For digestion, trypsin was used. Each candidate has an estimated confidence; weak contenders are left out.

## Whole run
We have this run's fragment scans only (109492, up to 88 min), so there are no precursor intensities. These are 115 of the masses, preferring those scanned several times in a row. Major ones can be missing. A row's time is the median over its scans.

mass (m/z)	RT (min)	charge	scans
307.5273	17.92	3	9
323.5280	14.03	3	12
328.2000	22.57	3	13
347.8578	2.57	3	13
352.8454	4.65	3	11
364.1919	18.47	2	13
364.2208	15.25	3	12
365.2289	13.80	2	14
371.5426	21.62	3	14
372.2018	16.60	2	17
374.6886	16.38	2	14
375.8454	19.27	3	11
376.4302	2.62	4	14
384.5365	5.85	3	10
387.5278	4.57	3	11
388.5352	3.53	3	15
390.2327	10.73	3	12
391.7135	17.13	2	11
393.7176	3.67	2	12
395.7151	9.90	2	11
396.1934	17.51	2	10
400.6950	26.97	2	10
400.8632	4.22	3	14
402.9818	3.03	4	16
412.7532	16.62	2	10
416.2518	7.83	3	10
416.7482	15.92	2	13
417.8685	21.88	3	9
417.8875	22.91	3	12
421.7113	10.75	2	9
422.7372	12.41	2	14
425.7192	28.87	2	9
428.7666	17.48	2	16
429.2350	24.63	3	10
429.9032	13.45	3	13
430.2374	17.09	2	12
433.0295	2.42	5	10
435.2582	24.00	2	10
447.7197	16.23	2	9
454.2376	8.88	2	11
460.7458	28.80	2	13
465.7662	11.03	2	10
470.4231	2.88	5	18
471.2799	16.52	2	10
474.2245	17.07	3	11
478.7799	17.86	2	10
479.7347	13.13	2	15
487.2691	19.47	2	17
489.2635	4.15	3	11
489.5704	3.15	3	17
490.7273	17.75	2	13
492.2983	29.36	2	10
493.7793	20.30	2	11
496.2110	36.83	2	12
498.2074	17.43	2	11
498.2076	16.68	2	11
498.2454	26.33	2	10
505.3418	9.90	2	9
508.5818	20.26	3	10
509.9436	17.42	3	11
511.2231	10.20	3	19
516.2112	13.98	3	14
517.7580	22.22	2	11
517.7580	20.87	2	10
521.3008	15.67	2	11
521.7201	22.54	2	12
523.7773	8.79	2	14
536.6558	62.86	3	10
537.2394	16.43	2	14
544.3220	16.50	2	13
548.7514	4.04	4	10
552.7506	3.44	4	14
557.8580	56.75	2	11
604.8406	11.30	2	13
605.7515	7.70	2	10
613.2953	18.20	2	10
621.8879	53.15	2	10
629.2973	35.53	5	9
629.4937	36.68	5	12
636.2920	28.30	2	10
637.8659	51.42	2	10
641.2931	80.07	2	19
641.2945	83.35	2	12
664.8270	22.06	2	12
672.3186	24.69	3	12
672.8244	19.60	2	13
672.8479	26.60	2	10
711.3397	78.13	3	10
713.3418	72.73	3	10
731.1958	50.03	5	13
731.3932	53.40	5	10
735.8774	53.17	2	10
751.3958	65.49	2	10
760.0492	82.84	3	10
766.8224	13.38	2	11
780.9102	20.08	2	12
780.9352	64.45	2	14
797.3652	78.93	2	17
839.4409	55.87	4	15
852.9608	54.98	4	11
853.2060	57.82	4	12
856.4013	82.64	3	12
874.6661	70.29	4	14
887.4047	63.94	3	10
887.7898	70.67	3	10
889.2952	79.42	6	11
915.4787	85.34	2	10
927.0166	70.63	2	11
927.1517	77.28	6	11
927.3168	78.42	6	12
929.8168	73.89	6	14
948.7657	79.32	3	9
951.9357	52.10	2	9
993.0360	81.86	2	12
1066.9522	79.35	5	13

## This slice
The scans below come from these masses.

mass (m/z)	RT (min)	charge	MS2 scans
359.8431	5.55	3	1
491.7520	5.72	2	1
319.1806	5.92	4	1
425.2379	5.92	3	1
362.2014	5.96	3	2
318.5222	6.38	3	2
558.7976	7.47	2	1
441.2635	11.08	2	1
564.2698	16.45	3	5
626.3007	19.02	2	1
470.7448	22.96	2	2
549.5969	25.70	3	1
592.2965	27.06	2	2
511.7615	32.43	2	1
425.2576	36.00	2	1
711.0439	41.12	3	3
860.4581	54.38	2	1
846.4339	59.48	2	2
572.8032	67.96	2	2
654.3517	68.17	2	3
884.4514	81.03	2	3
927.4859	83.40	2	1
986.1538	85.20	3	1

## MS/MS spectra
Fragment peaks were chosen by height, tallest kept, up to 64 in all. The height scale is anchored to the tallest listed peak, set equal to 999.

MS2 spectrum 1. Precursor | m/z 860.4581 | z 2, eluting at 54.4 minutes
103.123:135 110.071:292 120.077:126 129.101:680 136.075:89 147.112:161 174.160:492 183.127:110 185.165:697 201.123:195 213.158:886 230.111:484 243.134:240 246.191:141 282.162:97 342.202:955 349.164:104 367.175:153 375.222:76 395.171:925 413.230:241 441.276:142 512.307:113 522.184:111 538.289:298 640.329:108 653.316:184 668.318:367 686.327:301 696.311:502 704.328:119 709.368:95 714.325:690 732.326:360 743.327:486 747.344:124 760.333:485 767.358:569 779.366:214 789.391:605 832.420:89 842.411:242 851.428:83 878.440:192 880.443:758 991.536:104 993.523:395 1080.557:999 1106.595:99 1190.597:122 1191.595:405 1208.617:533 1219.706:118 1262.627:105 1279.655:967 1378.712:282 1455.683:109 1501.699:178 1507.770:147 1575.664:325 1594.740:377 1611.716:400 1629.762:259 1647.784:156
Candidate: VLEVAQSIINDYEVK (0.99)
Ion assignments: y1 (147.11) | y3 (375.22) | y4 (538.29) | y5 (653.32) | y6 (767.36) | y7 (880.44) | y8 (993.52) | y9 (1080.56) | y10 (1208.62) | y11 (1279.66) | y11^2 (640.33) | y12 (1378.71) | y13 (1507.77) | b2 (213.16) | b3 (342.20) | b4 (441.28) | b5 (512.31) | y1-H2O (129.10) | y10-H2O (1190.60) | y10-NH3 (1191.60) | y11-NH3 (1262.63) | a2 (185.17) | int(SI) (201.12) | int(LE) (243.13) | int(NDYE) (522.18) | immonium Y (136.08)

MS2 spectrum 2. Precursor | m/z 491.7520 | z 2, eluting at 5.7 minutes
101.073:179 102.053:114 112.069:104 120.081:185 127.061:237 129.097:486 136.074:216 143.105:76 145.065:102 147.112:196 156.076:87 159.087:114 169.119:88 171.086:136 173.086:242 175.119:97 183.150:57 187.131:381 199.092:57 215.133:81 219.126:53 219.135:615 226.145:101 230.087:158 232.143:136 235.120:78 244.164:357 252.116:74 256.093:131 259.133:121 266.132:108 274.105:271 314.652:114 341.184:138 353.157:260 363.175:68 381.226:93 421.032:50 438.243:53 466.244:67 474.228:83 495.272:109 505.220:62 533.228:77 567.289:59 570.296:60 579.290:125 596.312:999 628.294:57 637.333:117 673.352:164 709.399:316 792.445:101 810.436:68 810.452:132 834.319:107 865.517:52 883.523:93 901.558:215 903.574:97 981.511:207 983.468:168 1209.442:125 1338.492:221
Candidate: GDTITNHPK (0.99)
Ion assignments: y1 (147.11) | y2 (244.16) | y3 (381.23) | y4 (495.27) | y5 (596.31) | y6 (709.40) | y7 (810.45) | b3 (274.11) | y5-NH3 (579.29) | y7-H2O (792.45) | b3-H2O (256.09) | int(TNH) (353.16) | int(ITNH) (466.24)

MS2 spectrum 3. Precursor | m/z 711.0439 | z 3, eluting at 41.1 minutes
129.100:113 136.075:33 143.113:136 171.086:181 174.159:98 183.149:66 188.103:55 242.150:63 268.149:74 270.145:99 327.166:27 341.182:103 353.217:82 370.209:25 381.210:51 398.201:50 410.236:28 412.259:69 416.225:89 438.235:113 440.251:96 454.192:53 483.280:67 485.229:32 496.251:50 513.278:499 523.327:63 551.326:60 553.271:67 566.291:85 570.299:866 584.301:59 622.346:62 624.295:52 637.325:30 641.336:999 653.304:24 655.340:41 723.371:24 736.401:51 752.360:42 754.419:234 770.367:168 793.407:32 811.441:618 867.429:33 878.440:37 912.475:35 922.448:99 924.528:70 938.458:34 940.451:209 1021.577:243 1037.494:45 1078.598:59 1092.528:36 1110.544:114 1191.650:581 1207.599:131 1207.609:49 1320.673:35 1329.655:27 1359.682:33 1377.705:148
Candidate: KPDVSVQGEQVIVHPVDER (0.80)
Ion assignments: y6 (752.36) | y10 (1191.65) | y11 (1320.67) | y12 (1377.71) | b3 (341.18) | b4 (440.25) | b7 (754.42) | b8 (811.44) | b11^2 (584.30) | y12-H2O (1359.68) | b7-H2O (736.40) | b8-H2O (793.41) | b9-H2O (922.45) | a4 (412.26)

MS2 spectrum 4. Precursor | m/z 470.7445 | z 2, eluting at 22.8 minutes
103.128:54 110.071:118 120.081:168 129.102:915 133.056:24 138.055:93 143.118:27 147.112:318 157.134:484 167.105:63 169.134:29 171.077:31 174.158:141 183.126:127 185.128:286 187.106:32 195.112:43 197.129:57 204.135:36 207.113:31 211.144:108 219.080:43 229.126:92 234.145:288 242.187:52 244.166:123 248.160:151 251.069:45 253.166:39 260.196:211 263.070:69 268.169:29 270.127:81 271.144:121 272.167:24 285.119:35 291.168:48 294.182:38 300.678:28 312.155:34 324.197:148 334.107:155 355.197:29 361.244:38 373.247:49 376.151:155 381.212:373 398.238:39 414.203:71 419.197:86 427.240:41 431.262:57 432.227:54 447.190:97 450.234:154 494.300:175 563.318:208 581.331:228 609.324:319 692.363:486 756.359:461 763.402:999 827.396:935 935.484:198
Candidate: IAM[Oxidation]DLFSK (0.99)
Ion assignments: y1 (147.11) | y2 (234.15) | y3 (381.21) | y4 (494.30) | y5 (609.32) | y6 (756.36) | y7 (827.40) | y7^2 (414.20) | b2 (185.13) | b4 (447.19) | y1-H2O (129.10) | y6-CH4SO (692.36) | y7-CH4SO (763.40) | a2 (157.13) | a4 (419.20) | int(AM[Oxidation]D) (334.11) | int(M[Oxidation]DL) (376.15) | immonium F (120.08)

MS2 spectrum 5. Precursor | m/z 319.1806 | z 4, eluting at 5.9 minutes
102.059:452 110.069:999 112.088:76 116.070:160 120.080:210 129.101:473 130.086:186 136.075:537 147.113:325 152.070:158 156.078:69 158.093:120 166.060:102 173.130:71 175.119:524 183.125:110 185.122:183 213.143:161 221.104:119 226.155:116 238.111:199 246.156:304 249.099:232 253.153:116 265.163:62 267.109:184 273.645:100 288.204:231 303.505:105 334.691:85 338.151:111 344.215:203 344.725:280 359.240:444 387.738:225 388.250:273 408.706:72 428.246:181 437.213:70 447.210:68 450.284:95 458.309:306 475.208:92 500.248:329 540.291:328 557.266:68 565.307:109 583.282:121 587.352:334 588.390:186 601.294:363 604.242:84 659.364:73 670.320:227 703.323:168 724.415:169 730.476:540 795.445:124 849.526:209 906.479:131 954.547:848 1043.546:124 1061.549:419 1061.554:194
Candidate: IVHEAHEVLAR (0.99)
Ion assignments: y1 (175.12) | y2 (246.16) | y3 (359.24) | y4 (458.31) | y5 (587.35) | y6 (724.42) | y7 (795.45) | y9 (1061.55) | b7^2 (408.71) | y1-NH3 (158.09) | y8-H2O (906.48) | y9-H2O (1043.55) | int(VHEA) (437.21) | int(HEAH) (475.21) | immonium R-NH3 (112.09)

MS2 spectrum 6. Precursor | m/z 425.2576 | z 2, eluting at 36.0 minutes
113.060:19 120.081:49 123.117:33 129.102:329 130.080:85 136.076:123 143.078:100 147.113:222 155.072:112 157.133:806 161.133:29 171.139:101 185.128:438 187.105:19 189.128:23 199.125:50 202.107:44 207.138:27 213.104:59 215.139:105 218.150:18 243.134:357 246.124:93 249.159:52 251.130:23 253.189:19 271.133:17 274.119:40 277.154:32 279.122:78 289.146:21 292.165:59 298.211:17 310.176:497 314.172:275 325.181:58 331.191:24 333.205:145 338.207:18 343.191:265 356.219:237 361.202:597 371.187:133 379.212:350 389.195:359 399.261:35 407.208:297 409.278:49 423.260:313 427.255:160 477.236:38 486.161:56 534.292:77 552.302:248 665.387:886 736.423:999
Candidate: LALELYK (0.50); alternatively IALELYK (0.50)
The sequence fits with Ile and with Leu.
Ion assignments for the first candidate: y1 (147.11) | y2 (310.18) | y3 (423.26) | y4 (552.30) | y5 (665.39) | y6 (736.42) | b2 (185.13) | b3 (298.21) | b4 (427.26) | y1-H2O (129.10) | y2-H2O (292.17) | y4-H2O (534.29) | a2 (157.13) | a4 (399.26) | int(LE-CO) (215.14) | int(LE) (243.13) | int(LY-CO) (249.16) | int(LY) (277.15) | int(ALE) (314.17) | int(LEL-H2O) (338.21) | int(LEL) (356.22) | immonium Y (136.08)

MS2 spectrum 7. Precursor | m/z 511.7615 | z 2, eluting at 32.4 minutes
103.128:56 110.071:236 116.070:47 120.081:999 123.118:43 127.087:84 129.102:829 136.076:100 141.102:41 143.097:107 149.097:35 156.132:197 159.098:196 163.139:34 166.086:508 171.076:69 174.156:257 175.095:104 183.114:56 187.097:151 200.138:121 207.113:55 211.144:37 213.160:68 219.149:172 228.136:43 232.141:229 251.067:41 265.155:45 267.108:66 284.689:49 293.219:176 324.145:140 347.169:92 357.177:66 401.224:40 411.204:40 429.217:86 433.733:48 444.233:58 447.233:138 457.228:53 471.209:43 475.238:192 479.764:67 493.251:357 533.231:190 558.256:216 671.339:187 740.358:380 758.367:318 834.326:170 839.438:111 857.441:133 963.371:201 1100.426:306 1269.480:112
Candidate: KGGEGEISVF (0.99)
Ion assignments: y1 (166.09) | y2 (265.16) | b5 (429.22) | b6 (558.26) | b7 (671.34) | b8 (758.37) | b9 (857.44) | b5-H2O (411.20) | b8-H2O (740.36) | b9-H2O (839.44) | immonium F (120.08)

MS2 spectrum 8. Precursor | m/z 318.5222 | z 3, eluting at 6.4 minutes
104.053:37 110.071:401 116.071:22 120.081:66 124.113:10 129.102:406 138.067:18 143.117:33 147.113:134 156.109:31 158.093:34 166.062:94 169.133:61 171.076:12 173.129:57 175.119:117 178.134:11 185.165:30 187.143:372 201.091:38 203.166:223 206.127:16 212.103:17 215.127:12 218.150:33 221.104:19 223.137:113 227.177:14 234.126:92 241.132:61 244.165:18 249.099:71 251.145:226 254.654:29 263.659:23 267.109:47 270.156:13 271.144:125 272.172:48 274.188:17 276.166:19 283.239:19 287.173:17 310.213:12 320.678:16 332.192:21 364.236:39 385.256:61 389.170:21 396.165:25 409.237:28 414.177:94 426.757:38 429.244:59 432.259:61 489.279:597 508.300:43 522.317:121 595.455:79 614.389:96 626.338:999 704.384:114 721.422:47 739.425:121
Candidate: TLLHGASVR (0.99)
Ion assignments: y1 (175.12) | y2 (274.19) | y4 (432.26) | y5 (489.28) | y6 (626.34) | y7 (739.43) | y8^2 (426.76) | y1-NH3 (158.09) | b3-H2O (310.21) | a2 (187.14) | int(LL) (227.18) | int(LLH) (364.24) | immonium H (110.07)

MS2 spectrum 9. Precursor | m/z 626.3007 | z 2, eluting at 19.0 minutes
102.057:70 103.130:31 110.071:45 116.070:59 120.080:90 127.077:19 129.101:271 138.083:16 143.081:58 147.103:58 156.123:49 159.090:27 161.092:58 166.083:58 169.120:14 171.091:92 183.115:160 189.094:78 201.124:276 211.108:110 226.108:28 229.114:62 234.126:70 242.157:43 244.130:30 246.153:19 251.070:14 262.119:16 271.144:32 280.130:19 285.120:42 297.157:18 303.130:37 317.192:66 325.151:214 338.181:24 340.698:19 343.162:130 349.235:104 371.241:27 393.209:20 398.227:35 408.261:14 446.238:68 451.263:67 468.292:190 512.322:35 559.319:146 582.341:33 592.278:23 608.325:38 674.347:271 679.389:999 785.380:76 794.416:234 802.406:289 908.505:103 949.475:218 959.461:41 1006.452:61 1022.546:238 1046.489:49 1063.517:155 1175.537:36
Candidate: STNFQDLEAAR (0.99)
Ion assignments: y2 (246.15) | y3 (317.19) | y4 (446.24) | y5 (559.32) | y6 (674.35) | y7 (802.41) | y8 (949.48) | y9 (1063.52) | b3 (303.13) | b9 (1006.45) | y7-NH3 (785.38) | y9-NH3 (1046.49) | b3-H2O (285.12) | a2 (161.09) | immonium F (120.08)

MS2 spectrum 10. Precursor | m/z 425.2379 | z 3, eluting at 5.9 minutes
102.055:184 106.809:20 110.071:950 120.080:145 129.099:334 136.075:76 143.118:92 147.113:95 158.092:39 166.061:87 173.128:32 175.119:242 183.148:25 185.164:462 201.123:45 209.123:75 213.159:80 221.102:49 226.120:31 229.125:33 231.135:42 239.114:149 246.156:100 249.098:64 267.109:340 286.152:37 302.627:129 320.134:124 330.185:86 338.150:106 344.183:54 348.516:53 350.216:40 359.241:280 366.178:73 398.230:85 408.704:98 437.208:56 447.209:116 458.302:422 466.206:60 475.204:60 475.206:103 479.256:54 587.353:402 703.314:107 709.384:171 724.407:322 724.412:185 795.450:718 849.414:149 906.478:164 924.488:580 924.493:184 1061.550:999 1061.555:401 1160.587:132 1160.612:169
Same neutral mass as scan 5, in a different charge state and at about the same time. The peaks in common include that scan's y1, y2, y3, y4, y5, y6, y7 and y9.
Candidate: IVHEAHEVLAR (0.99)
Ion assignments: y1 (175.12) | y2 (246.16) | y3 (359.24) | y4 (458.30) | y5 (587.35) | y6 (724.41) | y7 (795.45) | y7^2 (398.23) | y8 (924.49) | y9 (1061.55) | y10 (1160.61) | b2 (213.16) | b3 (350.22) | b4 (479.26) | b6^2 (344.18) | b7^2 (408.70) | y1-NH3 (158.09) | y8-H2O (906.48) | a2 (185.16) | int(HE-CO) (239.11) | int(HE-H2O) (249.10) | int(HE) (267.11) | int(VHE) (366.18) | int(HEAH) (475.21) | immonium E (102.06) | immonium H (110.07)

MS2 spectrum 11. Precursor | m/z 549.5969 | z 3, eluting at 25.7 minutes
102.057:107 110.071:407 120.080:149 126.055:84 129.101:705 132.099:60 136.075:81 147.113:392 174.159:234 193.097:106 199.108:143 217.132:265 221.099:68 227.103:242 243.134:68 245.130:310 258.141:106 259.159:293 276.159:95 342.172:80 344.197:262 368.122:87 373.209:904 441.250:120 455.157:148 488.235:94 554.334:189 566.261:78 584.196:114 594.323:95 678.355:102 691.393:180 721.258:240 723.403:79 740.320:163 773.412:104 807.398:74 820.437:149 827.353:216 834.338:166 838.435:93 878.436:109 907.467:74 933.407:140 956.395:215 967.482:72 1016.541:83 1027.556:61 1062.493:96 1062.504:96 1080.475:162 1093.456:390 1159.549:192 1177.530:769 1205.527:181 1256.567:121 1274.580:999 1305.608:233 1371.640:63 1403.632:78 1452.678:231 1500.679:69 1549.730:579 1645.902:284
Candidate: PPFVLHESHDDPEK (0.99)
Ion assignments: y1 (147.11) | y2 (276.16) | y3 (373.21) | y4 (488.24) | y6 (740.32) | y7 (827.35) | y8 (956.40) | y9 (1093.46) | y11 (1305.61) | y12 (1452.68) | y13 (1549.73) | b4 (441.25) | b5 (554.33) | b6 (691.39) | b7 (820.44) | b8 (907.47) | b10 (1159.55) | b11 (1274.58) | b12 (1371.64) | b13 (1500.68) | y1-H2O (129.10) | b11-H2O (1256.57) | int(PE-CO) (199.11) | int(PF-CO) (217.13) | int(PE) (227.10) | int(PF) (245.13) | int(PFV) (344.20) | int(HDD) (368.12) | immonium E (102.06) | immonium H (110.07) | immonium F (120.08)

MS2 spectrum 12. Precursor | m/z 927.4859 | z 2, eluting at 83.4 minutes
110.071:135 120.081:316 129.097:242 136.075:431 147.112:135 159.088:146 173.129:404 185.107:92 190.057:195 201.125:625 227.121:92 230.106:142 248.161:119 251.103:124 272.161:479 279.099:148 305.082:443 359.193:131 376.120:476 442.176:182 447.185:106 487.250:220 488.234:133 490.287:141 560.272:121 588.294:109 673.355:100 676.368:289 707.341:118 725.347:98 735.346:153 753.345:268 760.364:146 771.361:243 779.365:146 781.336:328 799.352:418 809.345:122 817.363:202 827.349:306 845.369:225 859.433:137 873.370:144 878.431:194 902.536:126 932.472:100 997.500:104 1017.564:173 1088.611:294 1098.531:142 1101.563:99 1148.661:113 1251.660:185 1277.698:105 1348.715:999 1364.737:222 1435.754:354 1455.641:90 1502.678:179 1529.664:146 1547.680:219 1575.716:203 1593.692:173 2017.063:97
Candidate: SLAFSPYADLLWLETK (0.99)
Ion assignments: y1 (147.11) | y2 (248.16) | y4 (490.29) | y5 (676.37) | y7 (902.54) | y8 (1017.56) | y9 (1088.61) | y10 (1251.66) | y11 (1348.72) | y12 (1435.75) | b2 (201.13) | b3 (272.16) | y3-H2O (359.19) | a2 (173.13) | int(PYAD) (447.19) | int(PYADL) (560.27) | int(PYADLL) (673.36) | immonium F (120.08) | immonium Y (136.08)

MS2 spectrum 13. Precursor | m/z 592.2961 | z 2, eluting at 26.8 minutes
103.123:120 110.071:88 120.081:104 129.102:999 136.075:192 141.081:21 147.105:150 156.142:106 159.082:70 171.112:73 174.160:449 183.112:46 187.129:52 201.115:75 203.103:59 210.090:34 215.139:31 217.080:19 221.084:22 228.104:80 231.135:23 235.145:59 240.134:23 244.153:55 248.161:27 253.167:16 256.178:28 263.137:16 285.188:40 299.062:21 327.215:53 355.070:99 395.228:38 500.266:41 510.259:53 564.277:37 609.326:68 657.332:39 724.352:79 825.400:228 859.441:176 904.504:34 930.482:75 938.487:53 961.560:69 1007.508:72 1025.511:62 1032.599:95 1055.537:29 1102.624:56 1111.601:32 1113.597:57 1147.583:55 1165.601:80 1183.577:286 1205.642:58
Candidate: ASSLTDVDFTK (0.99)
Ion assignments: y2 (248.16) | y3 (395.23) | y4 (510.26) | y5 (609.33) | y6 (724.35) | y7 (825.40) | y8 (938.49) | y9 (1025.51) | y1-H2O (129.10) | y2-NH3 (231.14) | y9-H2O (1007.51) | immonium F (120.08)

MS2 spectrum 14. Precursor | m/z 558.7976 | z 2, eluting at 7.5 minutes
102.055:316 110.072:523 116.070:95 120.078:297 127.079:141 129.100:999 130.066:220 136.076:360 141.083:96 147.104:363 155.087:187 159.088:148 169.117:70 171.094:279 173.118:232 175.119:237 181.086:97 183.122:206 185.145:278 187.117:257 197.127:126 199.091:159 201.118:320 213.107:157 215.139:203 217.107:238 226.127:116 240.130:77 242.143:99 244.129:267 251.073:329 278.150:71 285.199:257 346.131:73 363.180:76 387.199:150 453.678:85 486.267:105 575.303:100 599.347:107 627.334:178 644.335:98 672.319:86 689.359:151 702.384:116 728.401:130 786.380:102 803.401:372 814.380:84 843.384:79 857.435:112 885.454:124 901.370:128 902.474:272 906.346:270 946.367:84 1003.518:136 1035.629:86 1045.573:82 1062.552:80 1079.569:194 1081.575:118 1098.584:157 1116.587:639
Candidate: ITVNNAEVTR (0.90)
Ion assignments: y1 (175.12) | y6 (689.36) | y7 (803.40) | y8 (902.47) | y9 (1003.52) | b2 (215.14) | y4-H2O (486.27) | y7-NH3 (786.38) | b2-H2O (197.13) | immonium E (102.06)

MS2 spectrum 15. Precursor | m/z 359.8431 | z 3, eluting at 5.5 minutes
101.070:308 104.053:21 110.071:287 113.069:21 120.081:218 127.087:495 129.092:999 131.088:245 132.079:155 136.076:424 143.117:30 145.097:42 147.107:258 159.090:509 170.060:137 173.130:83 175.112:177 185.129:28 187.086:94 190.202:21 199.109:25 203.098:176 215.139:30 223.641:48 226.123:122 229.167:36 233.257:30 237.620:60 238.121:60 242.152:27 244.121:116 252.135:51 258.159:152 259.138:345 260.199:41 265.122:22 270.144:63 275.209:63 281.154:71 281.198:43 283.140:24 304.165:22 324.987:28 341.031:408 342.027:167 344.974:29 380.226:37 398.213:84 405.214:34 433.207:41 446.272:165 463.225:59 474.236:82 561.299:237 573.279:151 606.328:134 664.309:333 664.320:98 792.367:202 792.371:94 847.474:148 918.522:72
Candidate: VWGACN[Deamidated]GNKK (0.98)
Ion assignments: y2 (275.21) | y4 (446.27) | y4^2 (223.64) | y5 (561.30) | y5^2 (281.15) | y6 (664.31) | y8 (792.37) | a2 (258.16) | immonium W (159.09)

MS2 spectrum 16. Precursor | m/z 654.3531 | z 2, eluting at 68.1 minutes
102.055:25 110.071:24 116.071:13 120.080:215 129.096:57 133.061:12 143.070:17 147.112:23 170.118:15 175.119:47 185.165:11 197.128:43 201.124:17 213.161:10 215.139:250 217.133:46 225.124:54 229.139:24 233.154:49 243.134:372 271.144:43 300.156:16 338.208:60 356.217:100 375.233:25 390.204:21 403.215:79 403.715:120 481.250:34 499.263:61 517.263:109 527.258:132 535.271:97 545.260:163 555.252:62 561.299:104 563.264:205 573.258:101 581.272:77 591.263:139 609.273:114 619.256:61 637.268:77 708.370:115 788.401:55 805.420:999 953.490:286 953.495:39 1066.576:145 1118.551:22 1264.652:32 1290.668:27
Candidate: ELLFPFGEISR (0.99)
Ion assignments: y1 (175.12) | y3 (375.23) | y5 (561.30) | y6 (708.37) | y7 (805.42) | y7^2 (403.22) | b2 (243.13) | b3 (356.22) | b2-H2O (225.12) | b3-H2O (338.21) | a1 (102.06) | a2 (215.14) | int(IS) (201.12) | int(GEI) (300.16) | immonium F (120.08)

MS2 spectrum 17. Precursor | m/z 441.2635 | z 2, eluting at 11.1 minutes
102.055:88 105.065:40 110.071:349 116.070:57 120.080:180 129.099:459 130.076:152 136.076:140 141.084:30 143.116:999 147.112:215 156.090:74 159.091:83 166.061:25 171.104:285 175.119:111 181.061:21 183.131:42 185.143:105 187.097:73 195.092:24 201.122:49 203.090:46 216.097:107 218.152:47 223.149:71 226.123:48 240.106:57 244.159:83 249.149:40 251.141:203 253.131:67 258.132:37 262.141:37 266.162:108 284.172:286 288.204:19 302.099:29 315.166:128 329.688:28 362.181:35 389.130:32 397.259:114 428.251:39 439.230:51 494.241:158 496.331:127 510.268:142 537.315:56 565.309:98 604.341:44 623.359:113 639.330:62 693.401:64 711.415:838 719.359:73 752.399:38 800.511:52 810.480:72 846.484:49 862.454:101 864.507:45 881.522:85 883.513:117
Candidate: AVSQVIHK (0.99)
Ion assignments: y1 (147.11) | y2 (284.17) | y3 (397.26) | y4 (496.33) | y6 (711.42) | y7 (810.48) | y2-H2O (266.16) | y6-H2O (693.40) | a2 (143.12) | precursor (881.52) | int(SQ) (216.10) | int(VSQ) (315.17) | int(SQVI) (428.25) | immonium H (110.07)

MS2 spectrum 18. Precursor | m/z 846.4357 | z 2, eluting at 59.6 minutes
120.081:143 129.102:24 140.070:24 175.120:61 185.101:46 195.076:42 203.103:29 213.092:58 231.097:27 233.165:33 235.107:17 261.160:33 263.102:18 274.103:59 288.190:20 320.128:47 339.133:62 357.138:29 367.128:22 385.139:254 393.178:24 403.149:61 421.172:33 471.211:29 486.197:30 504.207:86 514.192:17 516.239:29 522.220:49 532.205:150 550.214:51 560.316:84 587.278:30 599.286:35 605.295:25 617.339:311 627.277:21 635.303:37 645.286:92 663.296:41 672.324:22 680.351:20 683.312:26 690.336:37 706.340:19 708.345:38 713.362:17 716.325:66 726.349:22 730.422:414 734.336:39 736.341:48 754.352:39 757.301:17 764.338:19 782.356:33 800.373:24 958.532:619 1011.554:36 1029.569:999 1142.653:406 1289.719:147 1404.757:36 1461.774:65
Candidate: ETGDFLALDLGGTNLR (0.99)
Ion assignments: y1 (175.12) | y5 (560.32) | y6 (617.34) | y7 (730.42) | y9 (958.53) | y10 (1029.57) | y11 (1142.65) | y12 (1289.72) | y13 (1404.76) | y14 (1461.77) | b2 (231.10) | b4 (403.15) | b5 (550.21) | b6 (663.30) | b7 (734.34) | y10-H2O (1011.55) | b4-H2O (385.14) | b5-H2O (532.21) | b6-H2O (645.29) | b7-H2O (716.33) | a2 (203.10) | a5 (522.22) | a6 (635.30) | a7 (706.34) | int(FL-CO) (233.17) | int(DF-CO) (235.11) | int(FL) (261.16) | int(DF) (263.10) | int(TGD) (274.10) | int(TGDF) (421.17) | immonium F (120.08)

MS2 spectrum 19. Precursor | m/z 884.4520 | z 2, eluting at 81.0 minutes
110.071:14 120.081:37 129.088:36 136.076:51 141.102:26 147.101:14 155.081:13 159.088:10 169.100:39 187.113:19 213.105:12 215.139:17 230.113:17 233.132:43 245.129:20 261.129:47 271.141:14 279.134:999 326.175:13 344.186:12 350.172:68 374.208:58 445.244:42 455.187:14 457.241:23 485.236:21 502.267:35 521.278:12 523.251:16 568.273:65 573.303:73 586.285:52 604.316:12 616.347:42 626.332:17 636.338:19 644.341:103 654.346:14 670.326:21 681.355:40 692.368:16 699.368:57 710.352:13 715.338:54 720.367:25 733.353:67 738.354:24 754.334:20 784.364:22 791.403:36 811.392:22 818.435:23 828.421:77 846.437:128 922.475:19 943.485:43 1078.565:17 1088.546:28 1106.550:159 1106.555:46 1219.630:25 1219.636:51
Candidate: IGGQETLFPYLAGAAPY (0.99)
Ion assignments: y2 (279.13) | y3 (350.17) | y9 (922.48) | b5 (485.24) | b6 (586.29) | b7 (699.37) | b8 (846.44) | b9 (943.49) | b10 (1106.55) | b11 (1219.64) | b6-H2O (568.27) | b7-H2O (681.36) | b8-H2O (828.42) | b10-H2O (1088.55) | a5 (457.24) | a10 (1078.57) | int(TL) (215.14) | int(FP) (245.13) | int(AGAA) (271.14) | int(PYL) (374.21) | int(PYLA) (445.24) | int(PYLAG) (502.27) | int(LFPY) (521.28) | int(PYLAGA) (573.30) | immonium F (120.08) | immonium Y (136.08)

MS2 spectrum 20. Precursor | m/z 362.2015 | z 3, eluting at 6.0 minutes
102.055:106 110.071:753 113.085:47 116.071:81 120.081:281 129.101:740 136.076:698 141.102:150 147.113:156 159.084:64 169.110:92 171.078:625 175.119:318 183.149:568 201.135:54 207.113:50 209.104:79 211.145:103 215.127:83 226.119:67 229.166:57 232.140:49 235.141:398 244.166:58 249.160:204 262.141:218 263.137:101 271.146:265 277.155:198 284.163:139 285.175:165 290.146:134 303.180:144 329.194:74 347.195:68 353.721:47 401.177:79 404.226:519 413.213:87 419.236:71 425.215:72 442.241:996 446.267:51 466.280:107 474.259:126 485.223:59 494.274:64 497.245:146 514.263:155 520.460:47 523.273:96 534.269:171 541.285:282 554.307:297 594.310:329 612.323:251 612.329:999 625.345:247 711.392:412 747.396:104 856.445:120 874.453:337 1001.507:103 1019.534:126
Candidate: PIYVAHTAGR (0.99)
Ion assignments: y1 (175.12) | y2 (232.14) | y3 (303.18) | y4 (404.23) | y5 (541.29) | y5^2 (271.15) | y6 (612.32) | y7 (711.39) | y8 (874.45) | y9^2 (494.27) | b2 (211.15) | y5-H2O (523.27) | y5-H2O^2 (262.14) | y6-H2O (594.31) | y7-H2O^2 (347.20) | y8-H2O (856.45) | a2 (183.15) | int(AH) (209.10) | int(IY-CO) (249.16) | int(YV) (263.14) | int(IY) (277.16) | immonium H (110.07) | immonium Y (136.08)

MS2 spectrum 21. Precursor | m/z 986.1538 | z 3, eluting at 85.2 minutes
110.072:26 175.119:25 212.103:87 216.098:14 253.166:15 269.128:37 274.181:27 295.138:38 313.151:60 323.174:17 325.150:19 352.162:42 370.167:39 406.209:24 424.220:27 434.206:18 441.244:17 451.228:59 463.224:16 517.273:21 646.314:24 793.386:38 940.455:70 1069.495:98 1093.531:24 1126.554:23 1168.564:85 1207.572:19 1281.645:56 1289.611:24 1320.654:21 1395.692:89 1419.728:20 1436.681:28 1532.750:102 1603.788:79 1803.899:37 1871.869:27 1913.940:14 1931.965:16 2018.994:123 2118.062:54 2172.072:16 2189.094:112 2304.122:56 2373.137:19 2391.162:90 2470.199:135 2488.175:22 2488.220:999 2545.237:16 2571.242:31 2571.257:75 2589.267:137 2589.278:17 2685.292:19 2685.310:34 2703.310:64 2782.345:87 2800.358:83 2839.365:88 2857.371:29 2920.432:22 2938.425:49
Candidate: VGPNTPSDAVSQSIAHNLVEFFENEVR (0.99)
Ion assignments: y1 (175.12) | y4 (517.27) | y5 (646.31) | y6 (793.39) | y7 (940.46) | y8 (1069.50) | y9 (1168.56) | y10 (1281.65) | y11 (1395.69) | y12 (1532.75) | y13 (1603.79) | y15 (1803.90) | y16 (1931.97) | y17 (2018.99) | y18 (2118.06) | y19 (2189.09) | y20 (2304.12) | y21 (2391.16) | y22 (2488.22) | y23 (2589.27) | y24 (2703.31) | y25 (2800.36) | y26 (2857.37) | b26 (2782.35) | y16-H2O (1913.94) | y19-NH3 (2172.07) | y21-H2O (2373.14) | y22-H2O (2470.20) | y23-H2O (2571.24) | y24-H2O (2685.29) | y26-H2O (2839.37) | b5-H2O (451.23) | int(PN) (212.10) | int(NT) (216.10) | int(PNT-H2O) (295.14) | int(PNT) (313.15) | immonium H (110.07)

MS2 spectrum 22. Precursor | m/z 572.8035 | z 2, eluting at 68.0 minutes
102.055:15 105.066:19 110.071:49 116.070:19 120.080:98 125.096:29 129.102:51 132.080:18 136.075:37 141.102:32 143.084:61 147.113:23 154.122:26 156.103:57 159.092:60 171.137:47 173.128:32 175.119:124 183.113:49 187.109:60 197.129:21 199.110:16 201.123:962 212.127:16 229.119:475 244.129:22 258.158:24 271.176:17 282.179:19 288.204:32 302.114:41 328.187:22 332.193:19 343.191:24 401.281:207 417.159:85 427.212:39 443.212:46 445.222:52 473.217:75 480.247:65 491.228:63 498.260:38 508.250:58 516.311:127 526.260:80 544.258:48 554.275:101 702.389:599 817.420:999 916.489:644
Candidate: DLVDWDLLR (0.99)
Ion assignments: y1 (175.12) | y2 (288.20) | y3 (401.28) | y4 (516.31) | y5 (702.39) | y6 (817.42) | y7 (916.49) | b2 (229.12) | b3 (328.19) | b4 (443.21) | y2-NH3 (271.18) | y5-NH3^2 (343.19) | a2 (201.12) | int(DW) (302.11) | immonium W (159.09)

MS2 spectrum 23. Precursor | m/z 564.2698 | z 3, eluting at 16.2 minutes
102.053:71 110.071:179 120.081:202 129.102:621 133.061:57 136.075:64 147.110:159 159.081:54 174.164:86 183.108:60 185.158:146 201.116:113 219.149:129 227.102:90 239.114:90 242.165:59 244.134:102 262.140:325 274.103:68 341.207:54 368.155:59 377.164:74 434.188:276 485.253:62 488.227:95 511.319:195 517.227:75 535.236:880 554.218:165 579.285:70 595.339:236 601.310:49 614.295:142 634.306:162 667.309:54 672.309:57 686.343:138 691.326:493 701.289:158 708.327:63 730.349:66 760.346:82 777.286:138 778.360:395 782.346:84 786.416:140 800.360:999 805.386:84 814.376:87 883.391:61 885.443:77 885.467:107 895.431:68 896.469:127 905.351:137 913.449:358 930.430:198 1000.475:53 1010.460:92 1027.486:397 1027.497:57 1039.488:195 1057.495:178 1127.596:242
Candidate: VFTHEADLSGVTGDN[Deamidated]K (0.99)
Ion assignments: y2 (262.14) | y3 (377.16) | y4 (434.19) | y5 (535.24) | y6 (634.31) | y7 (691.33) | y8 (778.36) | y13^2 (672.31) | b4 (485.25) | b5 (614.30) | b7 (800.36) | b8 (913.45) | b9 (1000.48) | b10 (1057.50) | y1-H2O (129.10) | y5-H2O (517.23) | y8-H2O (760.35) | b7-H2O (782.35) | b8-H2O (895.43) | b10-H2O (1039.49) | a2 (219.15) | a8 (885.44) | int(TH) (239.11) | int(TGD) (274.10) | int(THE) (368.16) | immonium H (110.07) | immonium F (120.08)

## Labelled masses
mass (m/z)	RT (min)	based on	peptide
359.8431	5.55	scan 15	VWGACN[Deamidated]GNKK
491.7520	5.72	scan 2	GDTITNHPK
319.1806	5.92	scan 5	IVHEAHEVLAR
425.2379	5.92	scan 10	IVHEAHEVLAR
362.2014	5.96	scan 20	PIYVAHTAGR
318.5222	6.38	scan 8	TLLHGASVR
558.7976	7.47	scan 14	ITVNNAEVTR
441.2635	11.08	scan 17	AVSQVIHK
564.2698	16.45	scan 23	VFTHEADLSGVTGDN[Deamidated]K
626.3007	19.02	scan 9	STNFQDLEAAR
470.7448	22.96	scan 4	IAM[Oxidation]DLFSK
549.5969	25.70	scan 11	PPFVLHESHDDPEK
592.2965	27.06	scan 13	ASSLTDVDFTK
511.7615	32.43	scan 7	KGGEGEISVF
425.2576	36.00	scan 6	LALELYK (I or L uncertain)
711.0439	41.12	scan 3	KPDVSVQGEQVIVHPVDER (uncertain)
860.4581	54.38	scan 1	VLEVAQSIINDYEVK
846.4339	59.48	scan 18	ETGDFLALDLGGTNLR
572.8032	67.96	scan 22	DLVDWDLLR
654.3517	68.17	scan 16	ELLFPFGEISR
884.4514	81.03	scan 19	IGGQETLFPYLAGAAPY
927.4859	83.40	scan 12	SLAFSPYADLLWLETK
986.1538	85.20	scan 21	VGPNTPSDAVSQSIAHNLVEFFENEVR